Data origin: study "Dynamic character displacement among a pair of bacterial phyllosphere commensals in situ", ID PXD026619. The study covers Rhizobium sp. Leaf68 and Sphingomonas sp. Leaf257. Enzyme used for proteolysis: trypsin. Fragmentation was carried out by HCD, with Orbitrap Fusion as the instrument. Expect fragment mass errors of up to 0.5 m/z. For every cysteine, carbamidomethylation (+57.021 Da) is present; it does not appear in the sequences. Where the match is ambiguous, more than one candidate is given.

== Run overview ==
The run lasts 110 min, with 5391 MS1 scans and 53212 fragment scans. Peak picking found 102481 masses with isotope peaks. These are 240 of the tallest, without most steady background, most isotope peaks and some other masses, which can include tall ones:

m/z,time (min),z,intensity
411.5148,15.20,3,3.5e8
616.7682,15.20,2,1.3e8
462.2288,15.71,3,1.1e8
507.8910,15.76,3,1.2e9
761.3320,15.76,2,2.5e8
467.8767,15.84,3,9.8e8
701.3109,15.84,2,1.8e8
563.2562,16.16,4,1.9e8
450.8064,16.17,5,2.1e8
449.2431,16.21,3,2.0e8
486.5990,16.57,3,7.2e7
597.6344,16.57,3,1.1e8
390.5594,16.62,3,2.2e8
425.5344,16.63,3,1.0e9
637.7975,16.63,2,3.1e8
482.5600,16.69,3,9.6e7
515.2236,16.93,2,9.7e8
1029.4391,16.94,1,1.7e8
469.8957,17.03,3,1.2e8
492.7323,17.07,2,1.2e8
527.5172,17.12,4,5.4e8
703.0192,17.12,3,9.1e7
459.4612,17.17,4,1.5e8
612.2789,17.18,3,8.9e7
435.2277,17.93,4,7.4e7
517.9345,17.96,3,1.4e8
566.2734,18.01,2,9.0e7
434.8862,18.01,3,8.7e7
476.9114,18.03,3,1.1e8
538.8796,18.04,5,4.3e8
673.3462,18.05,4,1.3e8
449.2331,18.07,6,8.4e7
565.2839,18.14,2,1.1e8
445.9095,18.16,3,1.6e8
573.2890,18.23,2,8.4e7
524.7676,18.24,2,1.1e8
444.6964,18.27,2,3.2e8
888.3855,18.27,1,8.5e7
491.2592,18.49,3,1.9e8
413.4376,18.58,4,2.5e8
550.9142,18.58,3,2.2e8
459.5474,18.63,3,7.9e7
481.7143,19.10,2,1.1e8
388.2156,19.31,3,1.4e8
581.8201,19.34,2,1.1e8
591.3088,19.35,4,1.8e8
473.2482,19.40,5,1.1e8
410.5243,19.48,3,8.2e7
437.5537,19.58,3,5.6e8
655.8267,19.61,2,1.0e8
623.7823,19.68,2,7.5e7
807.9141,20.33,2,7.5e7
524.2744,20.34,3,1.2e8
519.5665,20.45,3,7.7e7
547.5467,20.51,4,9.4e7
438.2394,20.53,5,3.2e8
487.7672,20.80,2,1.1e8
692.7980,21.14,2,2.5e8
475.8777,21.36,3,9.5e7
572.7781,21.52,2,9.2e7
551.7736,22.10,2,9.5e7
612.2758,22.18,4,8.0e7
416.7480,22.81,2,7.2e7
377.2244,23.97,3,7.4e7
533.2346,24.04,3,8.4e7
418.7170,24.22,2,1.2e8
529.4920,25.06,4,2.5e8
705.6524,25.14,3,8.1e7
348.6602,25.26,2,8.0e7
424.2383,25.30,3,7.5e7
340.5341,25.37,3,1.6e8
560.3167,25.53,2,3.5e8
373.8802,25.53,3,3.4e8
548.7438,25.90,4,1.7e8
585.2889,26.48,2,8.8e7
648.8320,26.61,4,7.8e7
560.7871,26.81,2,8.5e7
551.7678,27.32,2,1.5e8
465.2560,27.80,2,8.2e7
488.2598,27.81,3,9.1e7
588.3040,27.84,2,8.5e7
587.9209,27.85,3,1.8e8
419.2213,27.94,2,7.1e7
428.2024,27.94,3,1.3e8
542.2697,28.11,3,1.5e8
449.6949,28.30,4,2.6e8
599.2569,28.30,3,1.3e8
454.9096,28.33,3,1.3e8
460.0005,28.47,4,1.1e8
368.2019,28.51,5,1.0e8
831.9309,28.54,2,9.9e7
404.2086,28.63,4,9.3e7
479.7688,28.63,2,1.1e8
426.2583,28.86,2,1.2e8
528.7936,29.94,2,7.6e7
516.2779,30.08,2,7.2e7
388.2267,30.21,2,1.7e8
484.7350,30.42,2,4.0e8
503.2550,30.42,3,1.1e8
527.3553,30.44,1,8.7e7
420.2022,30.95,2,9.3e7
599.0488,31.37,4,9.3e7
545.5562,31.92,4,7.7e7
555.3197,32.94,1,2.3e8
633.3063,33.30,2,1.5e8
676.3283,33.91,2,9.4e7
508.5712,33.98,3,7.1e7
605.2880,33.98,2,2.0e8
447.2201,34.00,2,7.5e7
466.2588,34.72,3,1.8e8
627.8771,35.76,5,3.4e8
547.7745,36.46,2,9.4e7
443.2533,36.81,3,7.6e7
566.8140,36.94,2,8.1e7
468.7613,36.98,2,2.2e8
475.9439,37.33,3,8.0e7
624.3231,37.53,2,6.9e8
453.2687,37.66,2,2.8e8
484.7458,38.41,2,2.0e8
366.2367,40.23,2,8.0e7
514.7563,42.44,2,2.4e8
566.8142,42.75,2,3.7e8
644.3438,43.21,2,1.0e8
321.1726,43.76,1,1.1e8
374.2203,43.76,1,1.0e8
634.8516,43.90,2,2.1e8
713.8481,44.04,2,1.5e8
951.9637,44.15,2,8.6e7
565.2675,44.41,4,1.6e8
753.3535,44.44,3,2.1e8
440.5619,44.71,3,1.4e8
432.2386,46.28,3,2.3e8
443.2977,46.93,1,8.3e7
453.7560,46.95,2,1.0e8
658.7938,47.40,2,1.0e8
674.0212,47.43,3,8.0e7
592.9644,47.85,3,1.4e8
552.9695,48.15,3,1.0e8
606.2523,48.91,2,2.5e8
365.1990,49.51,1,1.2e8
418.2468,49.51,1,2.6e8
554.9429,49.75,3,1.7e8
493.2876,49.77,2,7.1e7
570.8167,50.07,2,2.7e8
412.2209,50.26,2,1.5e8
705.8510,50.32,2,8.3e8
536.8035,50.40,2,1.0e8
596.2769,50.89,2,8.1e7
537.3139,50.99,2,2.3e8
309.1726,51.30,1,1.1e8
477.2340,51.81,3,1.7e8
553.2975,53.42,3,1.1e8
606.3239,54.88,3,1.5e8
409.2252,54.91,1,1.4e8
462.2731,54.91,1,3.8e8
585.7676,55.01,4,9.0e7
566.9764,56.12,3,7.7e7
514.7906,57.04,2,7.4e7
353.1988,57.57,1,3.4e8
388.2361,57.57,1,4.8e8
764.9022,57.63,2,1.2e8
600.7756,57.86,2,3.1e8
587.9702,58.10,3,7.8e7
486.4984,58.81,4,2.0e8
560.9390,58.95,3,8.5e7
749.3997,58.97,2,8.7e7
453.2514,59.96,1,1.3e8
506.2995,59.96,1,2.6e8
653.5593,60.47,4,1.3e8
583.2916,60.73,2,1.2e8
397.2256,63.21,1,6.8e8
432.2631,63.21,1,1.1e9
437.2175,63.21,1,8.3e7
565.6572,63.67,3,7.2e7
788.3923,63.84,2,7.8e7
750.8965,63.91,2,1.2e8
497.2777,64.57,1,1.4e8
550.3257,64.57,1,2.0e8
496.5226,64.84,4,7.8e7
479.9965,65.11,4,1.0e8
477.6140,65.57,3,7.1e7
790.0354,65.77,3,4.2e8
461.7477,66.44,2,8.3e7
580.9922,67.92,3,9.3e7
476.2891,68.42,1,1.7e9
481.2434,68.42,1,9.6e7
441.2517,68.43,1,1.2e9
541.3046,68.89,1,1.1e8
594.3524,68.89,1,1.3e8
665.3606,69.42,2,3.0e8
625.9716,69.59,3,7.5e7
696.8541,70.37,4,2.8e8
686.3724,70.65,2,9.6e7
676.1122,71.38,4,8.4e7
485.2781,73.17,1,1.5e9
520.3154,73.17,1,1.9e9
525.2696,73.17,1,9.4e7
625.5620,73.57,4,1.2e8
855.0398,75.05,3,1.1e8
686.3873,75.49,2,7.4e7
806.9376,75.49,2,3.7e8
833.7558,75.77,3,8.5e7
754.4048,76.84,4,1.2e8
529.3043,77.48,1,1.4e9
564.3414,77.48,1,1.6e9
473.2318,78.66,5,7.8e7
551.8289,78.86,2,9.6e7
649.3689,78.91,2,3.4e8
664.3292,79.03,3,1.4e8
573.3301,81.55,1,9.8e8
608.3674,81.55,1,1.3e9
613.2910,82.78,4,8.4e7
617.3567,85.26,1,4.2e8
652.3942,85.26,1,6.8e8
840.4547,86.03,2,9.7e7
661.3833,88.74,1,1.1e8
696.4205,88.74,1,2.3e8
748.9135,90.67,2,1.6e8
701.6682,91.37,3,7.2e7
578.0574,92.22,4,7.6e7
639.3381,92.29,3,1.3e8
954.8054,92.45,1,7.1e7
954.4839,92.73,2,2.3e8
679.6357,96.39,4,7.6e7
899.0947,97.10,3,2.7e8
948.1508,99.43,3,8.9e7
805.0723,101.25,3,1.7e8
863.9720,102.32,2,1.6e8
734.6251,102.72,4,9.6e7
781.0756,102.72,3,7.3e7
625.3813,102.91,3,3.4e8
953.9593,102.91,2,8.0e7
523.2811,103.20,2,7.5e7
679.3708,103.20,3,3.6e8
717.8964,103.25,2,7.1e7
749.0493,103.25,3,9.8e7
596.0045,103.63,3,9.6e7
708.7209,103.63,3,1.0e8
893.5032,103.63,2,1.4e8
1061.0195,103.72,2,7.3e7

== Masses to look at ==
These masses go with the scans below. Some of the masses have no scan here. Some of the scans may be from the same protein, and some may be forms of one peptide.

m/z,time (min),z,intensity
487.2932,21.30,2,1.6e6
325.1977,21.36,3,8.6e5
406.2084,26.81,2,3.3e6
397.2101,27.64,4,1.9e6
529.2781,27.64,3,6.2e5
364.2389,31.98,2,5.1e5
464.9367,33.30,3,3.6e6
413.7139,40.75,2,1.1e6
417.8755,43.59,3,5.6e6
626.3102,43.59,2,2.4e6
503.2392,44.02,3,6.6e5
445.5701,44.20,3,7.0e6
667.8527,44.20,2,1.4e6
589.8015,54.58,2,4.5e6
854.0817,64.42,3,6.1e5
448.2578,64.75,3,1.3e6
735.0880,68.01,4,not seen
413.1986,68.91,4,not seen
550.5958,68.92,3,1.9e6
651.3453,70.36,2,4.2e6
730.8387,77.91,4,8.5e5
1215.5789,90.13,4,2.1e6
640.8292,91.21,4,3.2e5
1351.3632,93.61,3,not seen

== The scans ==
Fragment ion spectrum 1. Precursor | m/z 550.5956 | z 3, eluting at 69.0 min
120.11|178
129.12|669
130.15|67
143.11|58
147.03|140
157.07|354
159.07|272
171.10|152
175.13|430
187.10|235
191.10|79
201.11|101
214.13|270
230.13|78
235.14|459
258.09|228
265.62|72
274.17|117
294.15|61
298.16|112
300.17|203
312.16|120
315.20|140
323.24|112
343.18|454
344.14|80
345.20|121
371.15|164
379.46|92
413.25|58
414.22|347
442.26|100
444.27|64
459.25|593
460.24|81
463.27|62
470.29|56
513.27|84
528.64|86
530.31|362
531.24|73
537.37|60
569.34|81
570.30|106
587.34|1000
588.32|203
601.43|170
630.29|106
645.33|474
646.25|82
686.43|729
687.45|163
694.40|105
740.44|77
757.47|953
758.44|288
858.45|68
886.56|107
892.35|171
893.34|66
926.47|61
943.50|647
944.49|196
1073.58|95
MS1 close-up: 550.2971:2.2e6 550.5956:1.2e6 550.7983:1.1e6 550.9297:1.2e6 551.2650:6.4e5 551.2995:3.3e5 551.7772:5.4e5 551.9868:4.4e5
Proposed peptides:
1. DFWKAEDIDAFHR (0.99)
Protein: Biopolymer transporter ExbB (tolQ, A0A147JCZ9, Sphingomonas sanguinis)
Peak annotations:
Imm-F 120.11
y1-H2O+ or y2++ 157.07
Imm-W 159.07
y1+ 175.13
y3++ 230.13
a2+ 235.14
y4++ 265.62
y2-H2O+ 294.15
y2+ 312.16
y5++ 323.24
y3-NH3+ 442.26
y3+ 459.25
y3+ isotope 460.24
y11+++ 463.27
y4-NH3+ 513.27
y4+ 530.31
y4+ isotope 531.24
y9++ 537.37
b10-H2O++ 587.34
y10++ 601.43
b5-H2O+ 630.29
y5+ 645.33
y5+ isotope 646.25
y11++ 694.40
y6-H2O+ 740.44
b7+ 892.35
b7+ isotope 893.34
y9+ 1073.58

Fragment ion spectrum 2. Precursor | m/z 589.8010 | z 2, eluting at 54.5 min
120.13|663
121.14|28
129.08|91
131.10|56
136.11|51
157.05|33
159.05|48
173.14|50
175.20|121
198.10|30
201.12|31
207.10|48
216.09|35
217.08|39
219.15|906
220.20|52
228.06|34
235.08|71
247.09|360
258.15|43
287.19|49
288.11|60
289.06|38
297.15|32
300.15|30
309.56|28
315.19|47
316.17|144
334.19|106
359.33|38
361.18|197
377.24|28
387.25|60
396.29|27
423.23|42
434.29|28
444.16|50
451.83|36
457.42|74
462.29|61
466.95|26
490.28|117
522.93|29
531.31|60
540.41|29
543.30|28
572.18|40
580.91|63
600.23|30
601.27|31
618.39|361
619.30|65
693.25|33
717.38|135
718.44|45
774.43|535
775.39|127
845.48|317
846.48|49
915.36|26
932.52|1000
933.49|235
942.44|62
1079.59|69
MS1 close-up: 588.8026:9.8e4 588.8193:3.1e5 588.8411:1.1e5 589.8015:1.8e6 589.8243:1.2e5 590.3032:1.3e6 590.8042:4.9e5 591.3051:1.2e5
Proposed peptides:
1. VFSAGVQEWR (0.99)
Protein: Biopolymer transporter ExbB (tolQ, A0A147JCZ9, Sphingomonas sanguinis)
Peak annotations:
Imm-F 120.13
Imm-W 159.05
y1+ 175.20
a2+ 219.15
b2+ 247.09
b3-H2O+ 316.17
b3+ 334.19
y5++ 359.33
y2+ 361.18
a4+ 377.24
b4-H2O+ 387.25
y7++ 423.23
a5+ 434.29
b5+ 462.29
y3+ 490.28
y9++ 540.41
b6-H2O+ 543.30
precursor-H2O++ 580.91
y4-NH3+ 601.27
y4+ 618.39
y4+ isotope 619.30
y5+ 717.38
y5+ isotope 718.44
y6+ 774.43
y6+ isotope 775.39
y7+ 845.48
y7+ isotope 846.48
y8+ 932.52
y8+ isotope 933.49
y9+ 1079.59

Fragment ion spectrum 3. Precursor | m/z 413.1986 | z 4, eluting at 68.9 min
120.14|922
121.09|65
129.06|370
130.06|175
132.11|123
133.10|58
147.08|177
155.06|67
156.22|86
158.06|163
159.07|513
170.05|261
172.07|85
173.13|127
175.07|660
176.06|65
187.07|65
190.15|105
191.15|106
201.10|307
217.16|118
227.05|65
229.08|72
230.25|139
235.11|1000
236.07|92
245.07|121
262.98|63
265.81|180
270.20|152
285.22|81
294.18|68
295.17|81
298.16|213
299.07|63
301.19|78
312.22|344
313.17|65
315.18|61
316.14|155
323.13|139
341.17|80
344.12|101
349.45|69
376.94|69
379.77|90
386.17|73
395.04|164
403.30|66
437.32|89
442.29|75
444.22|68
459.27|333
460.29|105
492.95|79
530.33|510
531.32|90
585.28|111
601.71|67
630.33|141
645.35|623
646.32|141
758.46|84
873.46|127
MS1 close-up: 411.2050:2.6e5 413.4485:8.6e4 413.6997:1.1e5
Same neutral mass as scan 1, in a different charge state and at about the same time. The peaks in common include that scan's y1+, y2+, y3+, y3++, y4+, y4++ and y5+.
Proposed peptides:
1. DFWKAEDIDAFHR (0.99)
Protein: Biopolymer transporter ExbB (tolQ, A0A147JCZ9, Sphingomonas sanguinis)
Peak annotations:
Imm-F 120.14
Imm-W 159.07
y1+ 175.07
y3++ 230.25
a2+ 235.11
b2-H2O+ 245.07
y4++ 265.81
y2-H2O+ 294.18
y2-NH3+ 295.17
y2+ 312.22
y6++ 379.77
y7++ 437.32
y3-NH3+ 442.29
y3+ 459.27
y3+ isotope 460.29
y4+ 530.33
y4+ isotope 531.32
b5-H2O+ 630.33
y5+ 645.35
y5+ isotope 646.32
y6+ 758.46
y7+ 873.46

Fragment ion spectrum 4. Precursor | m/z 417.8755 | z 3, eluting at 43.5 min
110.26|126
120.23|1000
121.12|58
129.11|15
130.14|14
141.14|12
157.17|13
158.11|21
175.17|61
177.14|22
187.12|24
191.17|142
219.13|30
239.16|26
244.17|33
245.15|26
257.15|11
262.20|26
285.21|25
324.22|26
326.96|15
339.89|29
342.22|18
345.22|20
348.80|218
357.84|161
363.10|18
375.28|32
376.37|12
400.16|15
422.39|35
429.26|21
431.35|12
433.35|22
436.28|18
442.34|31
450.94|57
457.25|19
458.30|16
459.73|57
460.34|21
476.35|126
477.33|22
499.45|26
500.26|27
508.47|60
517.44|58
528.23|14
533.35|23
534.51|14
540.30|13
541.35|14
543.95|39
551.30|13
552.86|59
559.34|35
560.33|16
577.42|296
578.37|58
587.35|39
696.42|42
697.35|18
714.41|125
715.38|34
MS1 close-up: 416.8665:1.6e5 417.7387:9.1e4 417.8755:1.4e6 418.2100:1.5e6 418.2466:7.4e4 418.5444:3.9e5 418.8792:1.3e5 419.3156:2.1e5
Proposed peptides:
1. FADGFHTTLSR (0.99)
Protein: Biopolymer transporter ExbB (tolQ, A0A147JCZ9, Sphingomonas sanguinis)
Peak annotations:
Imm-F 120.23
y1-NH3+ 158.11
y1+ 175.17
a2+ 191.17
b2+ 219.13
y2-H2O+ 244.17
y2+ 262.20
y6-H2O++ 348.80
y6++ 357.84
y3+ 375.28
y3+ isotope 376.37
y4+ 476.35
y4+ isotope 477.33
y9++ 517.44
y10++ 552.86
y5+ 577.42
y5+ isotope 578.37
y6-H2O+ 696.42
y6-H2O+ isotope 697.35
y6+ 714.41
y6+ isotope 715.38

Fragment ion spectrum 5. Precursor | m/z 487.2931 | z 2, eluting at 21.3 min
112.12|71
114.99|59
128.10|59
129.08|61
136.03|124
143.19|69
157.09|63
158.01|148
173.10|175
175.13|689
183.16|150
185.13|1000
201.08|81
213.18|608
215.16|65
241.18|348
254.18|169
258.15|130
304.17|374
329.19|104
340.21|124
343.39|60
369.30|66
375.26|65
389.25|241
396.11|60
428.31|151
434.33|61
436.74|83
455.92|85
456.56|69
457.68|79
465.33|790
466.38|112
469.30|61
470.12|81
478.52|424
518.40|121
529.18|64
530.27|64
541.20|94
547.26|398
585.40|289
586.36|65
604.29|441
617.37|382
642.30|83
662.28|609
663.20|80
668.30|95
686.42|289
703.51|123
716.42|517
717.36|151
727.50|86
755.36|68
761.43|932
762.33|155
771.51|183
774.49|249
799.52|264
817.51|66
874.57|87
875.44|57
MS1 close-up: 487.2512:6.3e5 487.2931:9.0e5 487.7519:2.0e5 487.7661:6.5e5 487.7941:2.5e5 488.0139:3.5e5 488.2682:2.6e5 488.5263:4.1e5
Proposed peptides:
1. TRVVETLR (0.99)
Protein: Phage holin family protein (N4G62_00820, A0ABU5LKX0, Sphingomonas sanguinis)
Peak annotations:
y1-H2O+ 157.09
y1-NH3+ 158.01
y1+ 175.13
b2-NH3+ 241.18
b2+ 258.15
a3+ 329.19
b3-NH3+ 340.21
y3+ 389.25
y7++ 436.74
precursor-H2O++ 478.52
y4+ 518.40
b5+ 585.40
b5+ isotope 586.36
y5+ 617.37
b6-H2O+ 668.30
b6+ 686.42
y6+ 716.42
y6+ isotope 717.36
a7+ 771.51
b7+ 799.52

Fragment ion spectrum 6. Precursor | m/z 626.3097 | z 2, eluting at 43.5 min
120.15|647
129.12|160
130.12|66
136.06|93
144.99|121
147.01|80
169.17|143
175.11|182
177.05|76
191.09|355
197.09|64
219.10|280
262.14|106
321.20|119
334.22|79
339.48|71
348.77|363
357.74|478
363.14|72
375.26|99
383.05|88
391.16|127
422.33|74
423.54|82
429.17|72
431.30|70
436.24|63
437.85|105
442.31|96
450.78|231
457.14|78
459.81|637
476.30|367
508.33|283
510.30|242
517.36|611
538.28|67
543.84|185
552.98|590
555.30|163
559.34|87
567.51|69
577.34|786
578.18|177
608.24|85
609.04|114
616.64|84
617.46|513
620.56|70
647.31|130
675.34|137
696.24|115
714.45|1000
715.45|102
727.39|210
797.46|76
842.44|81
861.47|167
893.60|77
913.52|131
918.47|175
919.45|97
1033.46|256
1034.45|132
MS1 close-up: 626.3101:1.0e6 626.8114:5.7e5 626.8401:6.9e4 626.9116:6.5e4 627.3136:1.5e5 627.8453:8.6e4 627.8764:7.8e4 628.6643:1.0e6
The same neutral mass as scan 4, in a different charge state and at about the same time. Shared peaks include scan 4's y2+, y3+, y4+, y5+, y6+, y6++, y9++ and y10++.
Proposed peptides:
1. FADGFHTTLSR (0.99)
Protein: Biopolymer transporter ExbB (tolQ, A0A147JCZ9, Sphingomonas sanguinis)
Peak annotations:
y1+ 175.11
a2+ 191.09
b2+ 219.10
y2+ 262.14
b3+ 334.22
y6++ 357.74
a4+ 363.14
y3+ 375.26
b4+ 391.16
y7-H2O++ 422.33
y7++ 431.30
y8++ 459.81
y4+ 476.30
y9++ 517.36
b5+ 538.28
y10++ 552.98
y5-H2O+ 559.34
y5+ 577.34
y5+ isotope 578.18
precursor-H2O++ 617.46
a6+ 647.31
b6+ 675.34
y6+ 714.45
y6+ isotope 715.45
y7+ 861.47
y8+ 918.47
y8+ isotope 919.45
y9+ 1033.46
y9+ isotope 1034.45

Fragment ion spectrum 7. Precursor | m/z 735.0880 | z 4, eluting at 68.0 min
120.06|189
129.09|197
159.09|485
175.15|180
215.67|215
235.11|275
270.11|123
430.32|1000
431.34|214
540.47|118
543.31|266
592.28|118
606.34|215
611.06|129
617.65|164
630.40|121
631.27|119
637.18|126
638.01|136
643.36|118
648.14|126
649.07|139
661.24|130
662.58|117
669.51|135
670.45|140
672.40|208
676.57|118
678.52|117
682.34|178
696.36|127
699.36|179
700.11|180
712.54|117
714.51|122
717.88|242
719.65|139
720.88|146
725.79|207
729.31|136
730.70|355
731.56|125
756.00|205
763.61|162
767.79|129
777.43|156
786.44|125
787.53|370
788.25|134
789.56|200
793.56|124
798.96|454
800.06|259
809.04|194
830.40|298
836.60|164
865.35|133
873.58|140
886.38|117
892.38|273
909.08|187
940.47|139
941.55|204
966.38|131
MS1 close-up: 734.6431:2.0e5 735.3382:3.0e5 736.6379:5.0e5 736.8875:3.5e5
Proposed peptides:
1. DFWKAEDIDAFHRM(ox)EQDNELPSAR at M+1 (0.99)
Protein: Biopolymer transporter ExbB (tolQ, A0A147JCZ9, Sphingomonas sanguinis)
Peak annotations:
Imm-F 120.06
Imm-W 159.09
y1+ 175.15
y4++ 215.67
a2+ 235.11
y4+ 430.32
y4+ isotope 431.34
y5+ 543.31
y6+ 672.40
precursor-H2O++++ 730.70
b6+ 777.43
y7+ 786.44
y20+++ 787.53
b19+++ 798.96
y14++ 873.58
b7+ 892.38
y15++ 909.08
y16++ 966.38

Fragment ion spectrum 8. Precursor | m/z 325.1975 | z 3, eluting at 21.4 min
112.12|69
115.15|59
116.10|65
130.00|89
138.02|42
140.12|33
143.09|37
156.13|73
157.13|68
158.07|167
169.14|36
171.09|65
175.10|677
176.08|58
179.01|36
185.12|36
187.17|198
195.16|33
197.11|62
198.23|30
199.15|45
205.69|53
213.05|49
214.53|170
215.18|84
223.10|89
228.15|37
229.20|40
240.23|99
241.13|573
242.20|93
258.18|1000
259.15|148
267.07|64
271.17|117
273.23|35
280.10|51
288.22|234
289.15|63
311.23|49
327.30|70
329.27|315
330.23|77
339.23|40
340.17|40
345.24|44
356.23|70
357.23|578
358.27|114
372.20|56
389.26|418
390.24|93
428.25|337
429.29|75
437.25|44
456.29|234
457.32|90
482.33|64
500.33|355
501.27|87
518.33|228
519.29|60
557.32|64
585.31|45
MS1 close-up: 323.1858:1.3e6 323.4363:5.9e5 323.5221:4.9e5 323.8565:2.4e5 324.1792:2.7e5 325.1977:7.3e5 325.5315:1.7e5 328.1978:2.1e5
Same neutral mass as scan 5, at another charge and at about the same time. The peaks in common include scan 5's b2+, b5+, y1+, y3+ and y4+.
Proposed peptides:
1. TRVVETLR (0.99)
Protein: Phage holin family protein (N4G62_00820, A0ABU5LKX0, Sphingomonas sanguinis)
Peak annotations:
y1-NH3+ 158.07
y1+ 175.10
b2-H2O+ 240.23
b2-NH3+ 241.13
b2+ 258.18
y2-NH3+ 271.17
y2+ 288.22
a3+ 329.27
b3-H2O+ 339.23
b3+ 357.23
b3+ isotope 358.27
y3+ 389.26
y3+ isotope 390.24
b4+ 456.29
b4+ isotope 457.32
y4+ 518.33
y4+ isotope 519.29
b5+ 585.31

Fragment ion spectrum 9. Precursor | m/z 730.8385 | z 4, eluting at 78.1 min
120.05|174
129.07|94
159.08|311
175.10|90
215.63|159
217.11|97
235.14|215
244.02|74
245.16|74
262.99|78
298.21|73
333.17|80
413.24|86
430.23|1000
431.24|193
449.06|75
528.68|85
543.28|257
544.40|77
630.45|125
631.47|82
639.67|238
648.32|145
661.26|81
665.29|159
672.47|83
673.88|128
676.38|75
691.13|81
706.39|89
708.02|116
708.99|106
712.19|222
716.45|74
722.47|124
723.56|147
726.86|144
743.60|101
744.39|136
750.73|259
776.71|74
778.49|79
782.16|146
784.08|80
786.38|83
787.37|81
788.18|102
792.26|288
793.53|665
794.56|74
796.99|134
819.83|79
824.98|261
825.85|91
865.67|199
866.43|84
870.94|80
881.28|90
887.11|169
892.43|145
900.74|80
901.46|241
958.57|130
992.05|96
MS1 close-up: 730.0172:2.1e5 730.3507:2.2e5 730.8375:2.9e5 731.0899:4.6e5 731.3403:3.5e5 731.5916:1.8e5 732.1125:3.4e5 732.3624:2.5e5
Relative to scan 1, this peptide measures about 1270.56 Da heavier. Shared peaks include that scan's b7+ and y1+. Shifted by that mass, divided by the ion's charge: scan 1's y3++ to 865.67 (y14++ here), y5++ to 958.57 (y16++ here).
Proposed peptides:
1. DFWKAEDIDAFHRMEQDNELPSAR (0.99)
Protein: Biopolymer transporter ExbB (tolQ, A0A147JCZ9, Sphingomonas sanguinis)
Peak annotations:
Imm-F 120.05
Imm-W 159.08
y1+ 175.10
y4++ 215.63
a2+ 235.14
b2-H2O+ 245.16
b2+ 262.99
y3+ 333.17
y4-NH3+ 413.24
y4+ 430.23
y4+ isotope 431.24
b3+ 449.06
y5+ 543.28
y5+ isotope 544.40
b5+ 648.32
y6+ 672.47
y12++ 723.56
y7+ 786.38
b19+++ 793.53
y14++ 865.67
b7+ 892.43
y8+ 901.46
y16++ 958.57

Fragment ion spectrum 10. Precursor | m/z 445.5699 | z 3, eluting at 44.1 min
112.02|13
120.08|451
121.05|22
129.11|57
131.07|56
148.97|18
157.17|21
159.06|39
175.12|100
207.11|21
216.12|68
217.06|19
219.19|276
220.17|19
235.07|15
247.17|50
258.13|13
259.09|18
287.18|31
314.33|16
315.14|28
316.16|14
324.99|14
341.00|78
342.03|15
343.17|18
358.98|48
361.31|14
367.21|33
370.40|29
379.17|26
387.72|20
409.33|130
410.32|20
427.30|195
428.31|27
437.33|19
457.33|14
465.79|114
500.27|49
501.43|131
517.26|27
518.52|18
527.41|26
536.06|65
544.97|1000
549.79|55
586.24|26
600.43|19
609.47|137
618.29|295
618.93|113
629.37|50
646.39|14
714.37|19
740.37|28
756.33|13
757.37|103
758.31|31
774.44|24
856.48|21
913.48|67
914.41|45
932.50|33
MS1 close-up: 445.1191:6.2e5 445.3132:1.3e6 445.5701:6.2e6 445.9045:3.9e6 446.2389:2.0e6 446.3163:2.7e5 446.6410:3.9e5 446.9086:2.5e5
Compared with scan 2, this peptide measures about 156.10 Da heavier. The peaks in common include that scan's b2+ and y1+. Moved by the same mass, divided by the ion's charge: scan 2's y2+ to 517.26 (y3+ here), y4+ to 774.44 (y5+ here), y7++ to 501.43 (y8++ here), y9++ to 618.29 (y10++ here).
Proposed peptides:
1. VFSAGVQEWRR (0.99)
Protein: Biopolymer transporter ExbB (tolQ, A0A147JCZ9, Sphingomonas sanguinis)
Peak annotations:
Imm-F 120.08
Imm-W 159.06
y1+ 175.12
a2+ 219.19
b2+ 247.17
y7++ 465.79
y3-NH3+ 500.27
y8++ 501.43
y3+ 517.26
y9++ 544.97
y10-H2O++ 609.47
y10++ 618.29
y4-NH3+ 629.37
y5-NH3+ 757.37
y5-NH3+ isotope 758.31
y5+ 774.44
y6-NH3+ 856.48
y7-NH3+ 913.48
y7-NH3+ isotope 914.41

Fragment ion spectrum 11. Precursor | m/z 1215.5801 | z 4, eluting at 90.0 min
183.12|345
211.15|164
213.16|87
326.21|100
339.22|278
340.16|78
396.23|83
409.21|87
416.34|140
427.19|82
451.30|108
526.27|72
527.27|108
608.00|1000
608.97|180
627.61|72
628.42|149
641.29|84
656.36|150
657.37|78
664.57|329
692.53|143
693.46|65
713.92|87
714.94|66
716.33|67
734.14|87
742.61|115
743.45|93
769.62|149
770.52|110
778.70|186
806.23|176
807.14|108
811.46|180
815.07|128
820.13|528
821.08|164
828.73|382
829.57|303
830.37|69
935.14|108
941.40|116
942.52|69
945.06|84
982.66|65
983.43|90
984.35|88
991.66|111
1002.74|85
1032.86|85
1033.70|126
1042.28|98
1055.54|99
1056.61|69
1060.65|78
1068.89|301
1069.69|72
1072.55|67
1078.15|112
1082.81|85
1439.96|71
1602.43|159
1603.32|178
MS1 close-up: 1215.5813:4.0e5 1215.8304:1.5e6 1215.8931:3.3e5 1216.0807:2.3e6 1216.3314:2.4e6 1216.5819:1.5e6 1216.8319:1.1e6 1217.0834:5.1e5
Proposed peptides: no peptide assigned

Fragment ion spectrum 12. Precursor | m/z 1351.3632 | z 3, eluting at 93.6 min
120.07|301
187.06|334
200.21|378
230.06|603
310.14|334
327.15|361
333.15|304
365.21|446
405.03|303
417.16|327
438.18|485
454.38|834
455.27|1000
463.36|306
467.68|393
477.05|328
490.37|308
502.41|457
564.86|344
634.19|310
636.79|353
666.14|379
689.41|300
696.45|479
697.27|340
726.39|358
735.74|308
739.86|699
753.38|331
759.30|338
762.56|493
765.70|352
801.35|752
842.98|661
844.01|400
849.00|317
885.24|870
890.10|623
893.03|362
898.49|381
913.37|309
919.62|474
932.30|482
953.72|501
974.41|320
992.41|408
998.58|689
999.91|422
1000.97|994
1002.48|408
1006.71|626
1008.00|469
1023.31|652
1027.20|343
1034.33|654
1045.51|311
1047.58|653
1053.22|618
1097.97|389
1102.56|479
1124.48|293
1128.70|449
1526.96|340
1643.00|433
Proposed peptides: no reliable match

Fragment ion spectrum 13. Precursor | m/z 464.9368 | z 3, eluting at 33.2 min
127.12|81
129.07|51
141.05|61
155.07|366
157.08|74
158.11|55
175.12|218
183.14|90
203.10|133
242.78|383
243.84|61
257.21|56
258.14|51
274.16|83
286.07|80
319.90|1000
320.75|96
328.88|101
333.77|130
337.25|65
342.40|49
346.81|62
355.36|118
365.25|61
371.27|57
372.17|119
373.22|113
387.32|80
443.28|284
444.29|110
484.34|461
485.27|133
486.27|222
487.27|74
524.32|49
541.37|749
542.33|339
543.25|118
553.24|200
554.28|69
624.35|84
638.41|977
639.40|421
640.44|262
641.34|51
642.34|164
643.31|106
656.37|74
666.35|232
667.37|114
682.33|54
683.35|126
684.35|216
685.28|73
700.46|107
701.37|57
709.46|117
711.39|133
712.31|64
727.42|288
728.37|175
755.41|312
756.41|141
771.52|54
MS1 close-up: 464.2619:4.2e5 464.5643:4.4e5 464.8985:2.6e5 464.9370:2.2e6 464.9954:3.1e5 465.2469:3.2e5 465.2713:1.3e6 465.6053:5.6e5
Proposed peptides:
1. ITRDPTAPGPIVR (0.99)
Protein: Mth938-like domain-containing protein (N4G62_15690, A0ABU5LU66, Sphingomonas sanguinis)
Peak annotations:
y1-H2O+ 157.08
y1+ 175.12
y4++ 242.78
y2-NH3+ 257.21
y2+ 274.16
y6++ 319.90
b6-H2O++ 333.77
y7++ 355.36
b3+ 371.27
y3+ 387.32
y4+ 484.34
y4+ isotope 485.27
b4+ 486.27
b4+ isotope 487.27
y5-NH3+ 524.32
y5+ 541.37
y5+ isotope 542.33
y6+ 638.41
y6+ isotope 639.40
b6-H2O+ 666.35
b6-H2O+ isotope 667.37
b6+ 684.35
b6+ isotope 685.28
y7+ 709.46
b7+ 755.41
b7+ isotope 756.41

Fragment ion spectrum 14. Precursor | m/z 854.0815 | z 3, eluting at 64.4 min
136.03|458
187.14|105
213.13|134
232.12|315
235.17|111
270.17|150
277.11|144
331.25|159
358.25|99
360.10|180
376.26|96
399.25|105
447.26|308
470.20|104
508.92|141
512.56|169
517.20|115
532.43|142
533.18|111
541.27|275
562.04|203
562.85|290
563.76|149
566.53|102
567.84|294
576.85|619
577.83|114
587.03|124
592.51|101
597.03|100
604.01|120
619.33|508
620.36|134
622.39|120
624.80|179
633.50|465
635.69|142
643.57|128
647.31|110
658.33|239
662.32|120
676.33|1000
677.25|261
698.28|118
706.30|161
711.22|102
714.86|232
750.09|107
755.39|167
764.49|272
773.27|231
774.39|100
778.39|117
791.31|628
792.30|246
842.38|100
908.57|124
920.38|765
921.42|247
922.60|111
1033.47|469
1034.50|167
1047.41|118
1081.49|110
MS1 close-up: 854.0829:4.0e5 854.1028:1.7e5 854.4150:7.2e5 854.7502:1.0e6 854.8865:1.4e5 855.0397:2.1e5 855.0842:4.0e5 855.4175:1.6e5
Proposed peptides:
1. IREVEQGPDGAIYVLEDGGDSQGR (0.99)
Protein: PQQ-dependent sugar dehydrogenase (N4G62_09505, A0ABU5LQT7, Sphingomonas sanguinis)
Peak annotations:
Imm-Y 136.03
y2+ 232.12
b2+ 270.17
y3+ 360.10
b3+ 399.25
y4+ 447.26
y10++ 517.20
b10++ 541.27
b11++ 576.85
y6+ 619.33
y6+ isotope 620.36
b12++ 633.50
y7-H2O+ 658.33
y7+ 676.33
y7+ isotope 677.25
b13++ 714.86
b6+ 755.39
b14++ 764.49
y8-H2O+ 773.27
y8-H2O+ isotope 774.39
y8+ 791.31
y8+ isotope 792.30
y9+ 920.38
y9+ isotope 921.42
y10+ 1033.47
y10+ isotope 1034.50
b10+ or y21++ 1081.49

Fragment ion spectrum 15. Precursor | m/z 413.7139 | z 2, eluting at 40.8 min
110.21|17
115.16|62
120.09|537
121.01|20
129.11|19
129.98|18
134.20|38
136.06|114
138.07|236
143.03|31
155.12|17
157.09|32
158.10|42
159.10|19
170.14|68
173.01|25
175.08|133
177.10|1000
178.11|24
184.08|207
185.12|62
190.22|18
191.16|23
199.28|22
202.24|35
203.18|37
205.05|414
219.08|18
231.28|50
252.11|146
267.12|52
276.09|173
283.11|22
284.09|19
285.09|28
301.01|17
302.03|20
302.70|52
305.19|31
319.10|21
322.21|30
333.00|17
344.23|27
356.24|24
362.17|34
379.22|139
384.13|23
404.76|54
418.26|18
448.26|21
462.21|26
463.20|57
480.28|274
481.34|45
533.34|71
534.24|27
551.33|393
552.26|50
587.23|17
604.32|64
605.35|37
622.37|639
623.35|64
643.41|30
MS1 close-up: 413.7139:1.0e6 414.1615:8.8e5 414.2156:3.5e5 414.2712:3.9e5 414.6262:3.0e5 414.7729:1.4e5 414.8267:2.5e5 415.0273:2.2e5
Proposed peptides:
1. GFAATGFR (0.99)
Protein: Mth938-like domain-containing protein (N4G62_15690, A0ABU5LU66, Sphingomonas sanguinis)
Peak annotations:
Imm-F 120.09
y1-H2O+ 157.09
y1-NH3+ 158.10
y1+ 175.08
a2+ 177.10
b2+ 205.05
b3+ 276.09
y2-NH3+ 305.19
y2+ 322.21
y3-NH3+ 362.17
y3+ 379.22
b5+ 448.26
y4-H2O+ 462.21
y4-NH3+ 463.20
y4+ 480.28
y4+ isotope 481.34
y5-H2O+ 533.34
y5+ 551.33
y5+ isotope 552.26
y6-H2O+ 604.32
y6+ 622.37
y6+ isotope 623.35

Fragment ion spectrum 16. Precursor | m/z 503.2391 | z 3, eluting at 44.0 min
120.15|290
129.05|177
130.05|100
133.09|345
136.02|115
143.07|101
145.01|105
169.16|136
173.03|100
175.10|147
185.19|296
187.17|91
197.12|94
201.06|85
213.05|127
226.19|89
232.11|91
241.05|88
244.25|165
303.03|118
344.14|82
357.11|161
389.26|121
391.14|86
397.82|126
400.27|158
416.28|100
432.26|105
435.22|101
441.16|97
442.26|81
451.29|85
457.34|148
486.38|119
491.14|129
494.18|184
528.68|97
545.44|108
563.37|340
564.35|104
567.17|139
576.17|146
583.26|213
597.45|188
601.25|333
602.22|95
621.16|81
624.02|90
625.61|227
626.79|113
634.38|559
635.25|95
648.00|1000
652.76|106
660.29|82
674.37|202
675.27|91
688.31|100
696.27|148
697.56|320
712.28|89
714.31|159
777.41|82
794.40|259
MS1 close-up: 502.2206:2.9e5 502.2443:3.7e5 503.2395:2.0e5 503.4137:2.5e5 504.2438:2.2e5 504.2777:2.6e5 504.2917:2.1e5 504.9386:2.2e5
Proposed peptides:
1. CPVEDLCAYRPK (0.99)
Protein: Endonuclease III (nth, A0A7Y7QVX6, Sphingomonas sanguinis)
Peak annotations:
a1+ 133.09
Imm-Y 136.02
y2-H2O+ 226.19
y2+ 244.25
b3+ 357.11
y6++ 397.82
y3+ 400.27
y4+ 563.37
y4+ isotope 564.35
b5-H2O+ 583.26
b5+ 601.25
b5+ isotope 602.22
y5+ 634.38
y5+ isotope 635.25
y11++ 674.37
b6-H2O+ 696.27
b6+ 714.31
y6+ 794.40

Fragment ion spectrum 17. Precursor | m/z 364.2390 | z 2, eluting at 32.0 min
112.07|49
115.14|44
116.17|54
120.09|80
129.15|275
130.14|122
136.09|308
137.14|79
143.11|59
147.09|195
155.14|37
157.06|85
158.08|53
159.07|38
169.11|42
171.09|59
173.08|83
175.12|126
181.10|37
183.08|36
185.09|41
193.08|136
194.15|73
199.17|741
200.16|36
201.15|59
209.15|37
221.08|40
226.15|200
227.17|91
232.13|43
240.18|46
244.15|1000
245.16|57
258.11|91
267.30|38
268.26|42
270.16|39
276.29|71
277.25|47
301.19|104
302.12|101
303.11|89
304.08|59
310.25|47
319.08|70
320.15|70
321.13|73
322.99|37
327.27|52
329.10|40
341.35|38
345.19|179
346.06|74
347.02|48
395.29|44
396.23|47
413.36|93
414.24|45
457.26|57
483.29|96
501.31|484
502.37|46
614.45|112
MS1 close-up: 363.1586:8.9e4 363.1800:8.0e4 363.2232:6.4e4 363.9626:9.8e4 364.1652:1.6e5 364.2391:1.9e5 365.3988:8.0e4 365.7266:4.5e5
Proposed peptides:
1. LLSVAPK (0.98)
Protein: Uncharacterized protein (A4U53_32765, A0A179BCG9, Rhizobium leguminosarum)
Peak annotations:
y1-H2O+ 129.15
y1+ 147.09
a2+ 199.17
b2-H2O+ 209.15
y2-H2O+ 226.15
y2+ 244.15
b4-H2O+ 395.29
b4+ 413.36
y5-H2O+ 483.29
y5+ 501.31
y5+ isotope 502.37
y6+ 614.45

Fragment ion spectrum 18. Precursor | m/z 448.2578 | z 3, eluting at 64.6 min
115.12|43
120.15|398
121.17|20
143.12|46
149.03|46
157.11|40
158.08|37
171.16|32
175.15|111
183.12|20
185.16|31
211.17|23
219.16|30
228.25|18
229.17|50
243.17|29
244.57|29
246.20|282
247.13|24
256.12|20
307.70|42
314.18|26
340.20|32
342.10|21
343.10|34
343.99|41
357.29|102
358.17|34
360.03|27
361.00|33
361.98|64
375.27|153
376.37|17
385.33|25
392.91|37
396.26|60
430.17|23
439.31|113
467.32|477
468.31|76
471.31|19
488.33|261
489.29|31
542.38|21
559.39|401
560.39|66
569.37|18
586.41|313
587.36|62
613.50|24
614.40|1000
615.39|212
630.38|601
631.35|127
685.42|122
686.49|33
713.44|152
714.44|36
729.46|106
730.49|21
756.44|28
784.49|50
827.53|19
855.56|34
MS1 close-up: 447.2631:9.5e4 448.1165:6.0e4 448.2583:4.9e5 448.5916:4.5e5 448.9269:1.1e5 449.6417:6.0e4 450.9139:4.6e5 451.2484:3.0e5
Proposed peptides:
1. RAPAAFVAALEAR (0.99)
Protein: a variant or close relative of Mth938-like domain-containing protein (N4G62_15690, A0ABU5LU66, Sphingomonas sanguinis)
Peak annotations:
Imm-F 120.15
y1-H2O+ 157.11
y1+ 175.15
b2-NH3+ 211.17
y2-NH3+ 229.17
y2+ 246.20
b7++ or y3-H2O+ 357.29
y3+ 375.27
y3+ isotope 376.37
b8++ 392.91
b4+ 396.26
b5+ 467.32
b5+ isotope 468.31
y4+ 488.33
y4+ isotope 489.29
y5+ 559.39
y5+ isotope 560.39
b6+ 614.40
b6+ isotope 615.39
y6+ 630.38
y6+ isotope 631.35
a7+ 685.42
b7+ 713.44
b7+ isotope 714.44
y7+ 729.46
y7+ isotope 730.49
b8+ 784.49
b9+ 855.56

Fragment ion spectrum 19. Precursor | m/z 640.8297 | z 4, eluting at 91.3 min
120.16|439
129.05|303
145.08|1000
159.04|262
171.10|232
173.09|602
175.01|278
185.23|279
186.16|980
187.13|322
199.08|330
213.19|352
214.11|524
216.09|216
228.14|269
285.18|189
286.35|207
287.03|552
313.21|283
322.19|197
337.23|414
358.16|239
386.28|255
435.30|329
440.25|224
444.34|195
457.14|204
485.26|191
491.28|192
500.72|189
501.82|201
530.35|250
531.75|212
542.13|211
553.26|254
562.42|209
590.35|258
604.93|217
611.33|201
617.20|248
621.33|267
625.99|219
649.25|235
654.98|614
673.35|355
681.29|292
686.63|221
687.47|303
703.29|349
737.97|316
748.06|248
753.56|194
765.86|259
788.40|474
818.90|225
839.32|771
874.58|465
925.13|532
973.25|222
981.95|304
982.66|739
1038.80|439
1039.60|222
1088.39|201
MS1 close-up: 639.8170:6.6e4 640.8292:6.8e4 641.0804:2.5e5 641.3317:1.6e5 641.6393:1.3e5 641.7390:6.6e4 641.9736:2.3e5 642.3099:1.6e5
Proposed peptides:
1. TANVVLNTAFGHETFAVDTHIFR (0.99)
Protein: Endonuclease III (nth, A0A7Y7QVX6, Sphingomonas sanguinis)
Peak annotations:
Imm-F 120.16
a2+ 145.08
b2+ 173.09
y1+ 175.01
b3+ 287.03
y2+ 322.19
y5++ 337.23
a4+ 358.16
b4+ 386.28
y3+ 435.30
y7++ 444.34
b5+ 485.26
y9++ 553.26
y16+++ 617.20
y17+++ 654.98
y5+ 673.35
y13++ 765.86
y6+ 788.40
y14++ 839.32
y15++ 874.58
y16++ 925.13
y17++ 981.95
y18++ 1038.80

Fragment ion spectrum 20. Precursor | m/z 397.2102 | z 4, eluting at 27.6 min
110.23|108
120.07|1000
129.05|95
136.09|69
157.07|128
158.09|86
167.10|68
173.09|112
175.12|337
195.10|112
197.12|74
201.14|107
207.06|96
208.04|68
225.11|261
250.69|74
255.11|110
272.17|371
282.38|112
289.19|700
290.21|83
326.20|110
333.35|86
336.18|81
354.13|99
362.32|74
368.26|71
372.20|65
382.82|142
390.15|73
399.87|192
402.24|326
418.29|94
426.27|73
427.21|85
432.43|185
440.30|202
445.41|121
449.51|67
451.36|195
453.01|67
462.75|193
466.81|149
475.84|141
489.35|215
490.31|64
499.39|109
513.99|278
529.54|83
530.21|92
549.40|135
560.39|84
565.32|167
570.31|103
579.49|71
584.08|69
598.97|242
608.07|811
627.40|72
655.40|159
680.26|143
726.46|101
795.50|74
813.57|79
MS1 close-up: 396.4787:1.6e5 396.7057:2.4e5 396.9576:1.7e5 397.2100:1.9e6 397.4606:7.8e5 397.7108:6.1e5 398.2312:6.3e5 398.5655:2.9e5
Proposed peptides:
1. FSHGVNRVEASLNR (0.99)
Protein: Biopolymer transporter ExbB (tolQ, A0A147JCZ9, Sphingomonas sanguinis)
Peak annotations:
Imm-H 110.23
Imm-F 120.07
y1-H2O+ 157.07
y1+ 175.12
a2+ 207.06
y2-NH3+ 272.17
y2+ 289.19
b3-H2O+ 354.13
b3+ 372.20
b7++ 399.87
y3+ 402.24
b8++ 449.51
y4+ 489.35
y4+ isotope 490.31
b9++ 513.99
y9++ 530.21
b10++ 549.40
y5+ 560.39
y10++ 579.49
y11++ 608.07

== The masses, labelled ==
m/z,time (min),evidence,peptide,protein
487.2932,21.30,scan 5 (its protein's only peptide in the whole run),TRVVETLR,Phage holin family protein (A0ABU5LKX0) (rests on one peptide)
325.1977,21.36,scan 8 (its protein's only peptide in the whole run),TRVVETLR,Phage holin family protein (A0ABU5LKX0) (rests on one peptide)
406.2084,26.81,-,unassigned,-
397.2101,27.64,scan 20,FSHGVNRVEASLNR,tolQ
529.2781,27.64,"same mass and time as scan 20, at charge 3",FSHGVNRVEASLNR,tolQ
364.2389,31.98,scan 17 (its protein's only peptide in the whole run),LLSVAPK,Uncharacterized protein (A0A179BCG9) (rests on one peptide)
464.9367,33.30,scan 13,ITRDPTAPGPIVR,Mth938-like domain-containing protein (A0ABU5LU66)
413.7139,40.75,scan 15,GFAATGFR,Mth938-like domain-containing protein (A0ABU5LU66)
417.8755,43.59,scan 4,FADGFHTTLSR,tolQ
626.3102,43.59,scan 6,FADGFHTTLSR,tolQ
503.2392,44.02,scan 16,CPVEDLCAYRPK,nth
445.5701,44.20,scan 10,VFSAGVQEWRR,tolQ
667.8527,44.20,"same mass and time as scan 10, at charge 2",VFSAGVQEWRR,tolQ
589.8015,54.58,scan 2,VFSAGVQEWR,tolQ
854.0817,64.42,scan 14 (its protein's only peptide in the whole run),IREVEQGPDGAIYVLEDGGDSQGR,PQQ-dependent sugar dehydrogenase (A0ABU5LQT7) (rests on one peptide)
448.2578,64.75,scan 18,RAPAAFVAALEAR,a variant or close relative of Mth938-like domain-containing protein (A0ABU5LU66)
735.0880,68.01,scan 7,DFWKAEDIDAFHRM(ox)EQDNELPSAR at M+1,tolQ
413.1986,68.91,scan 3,DFWKAEDIDAFHR,tolQ
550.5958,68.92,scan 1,DFWKAEDIDAFHR,tolQ
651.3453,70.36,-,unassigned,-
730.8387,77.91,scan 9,DFWKAEDIDAFHRMEQDNELPSAR,tolQ
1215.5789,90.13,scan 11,unassigned,-
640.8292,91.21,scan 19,TANVVLNTAFGHETFAVDTHIFR,nth
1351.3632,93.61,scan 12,unassigned,-

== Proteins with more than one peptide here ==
- Scans 1, 2, 3, 4, 6, 7, 9, 10 and 20: 6 peptides of Biopolymer transporter ExbB (tolQ, A0A147JCZ9, Sphingomonas sanguinis). These scans cover residues 63-97 and 200-224 of its 230 residues.
- Scans 13, 15 and 18: 3 peptides of Mth938-like domain-containing protein (N4G62_15690, A0ABU5LU66, Sphingomonas sanguinis) or of its close relatives.
- Scans 16 and 19: 2 peptides of Endonuclease III (nth, A0A7Y7QVX6, Sphingomonas sanguinis). These scans cover residues 121-143 and 197-208 of its 222 residues.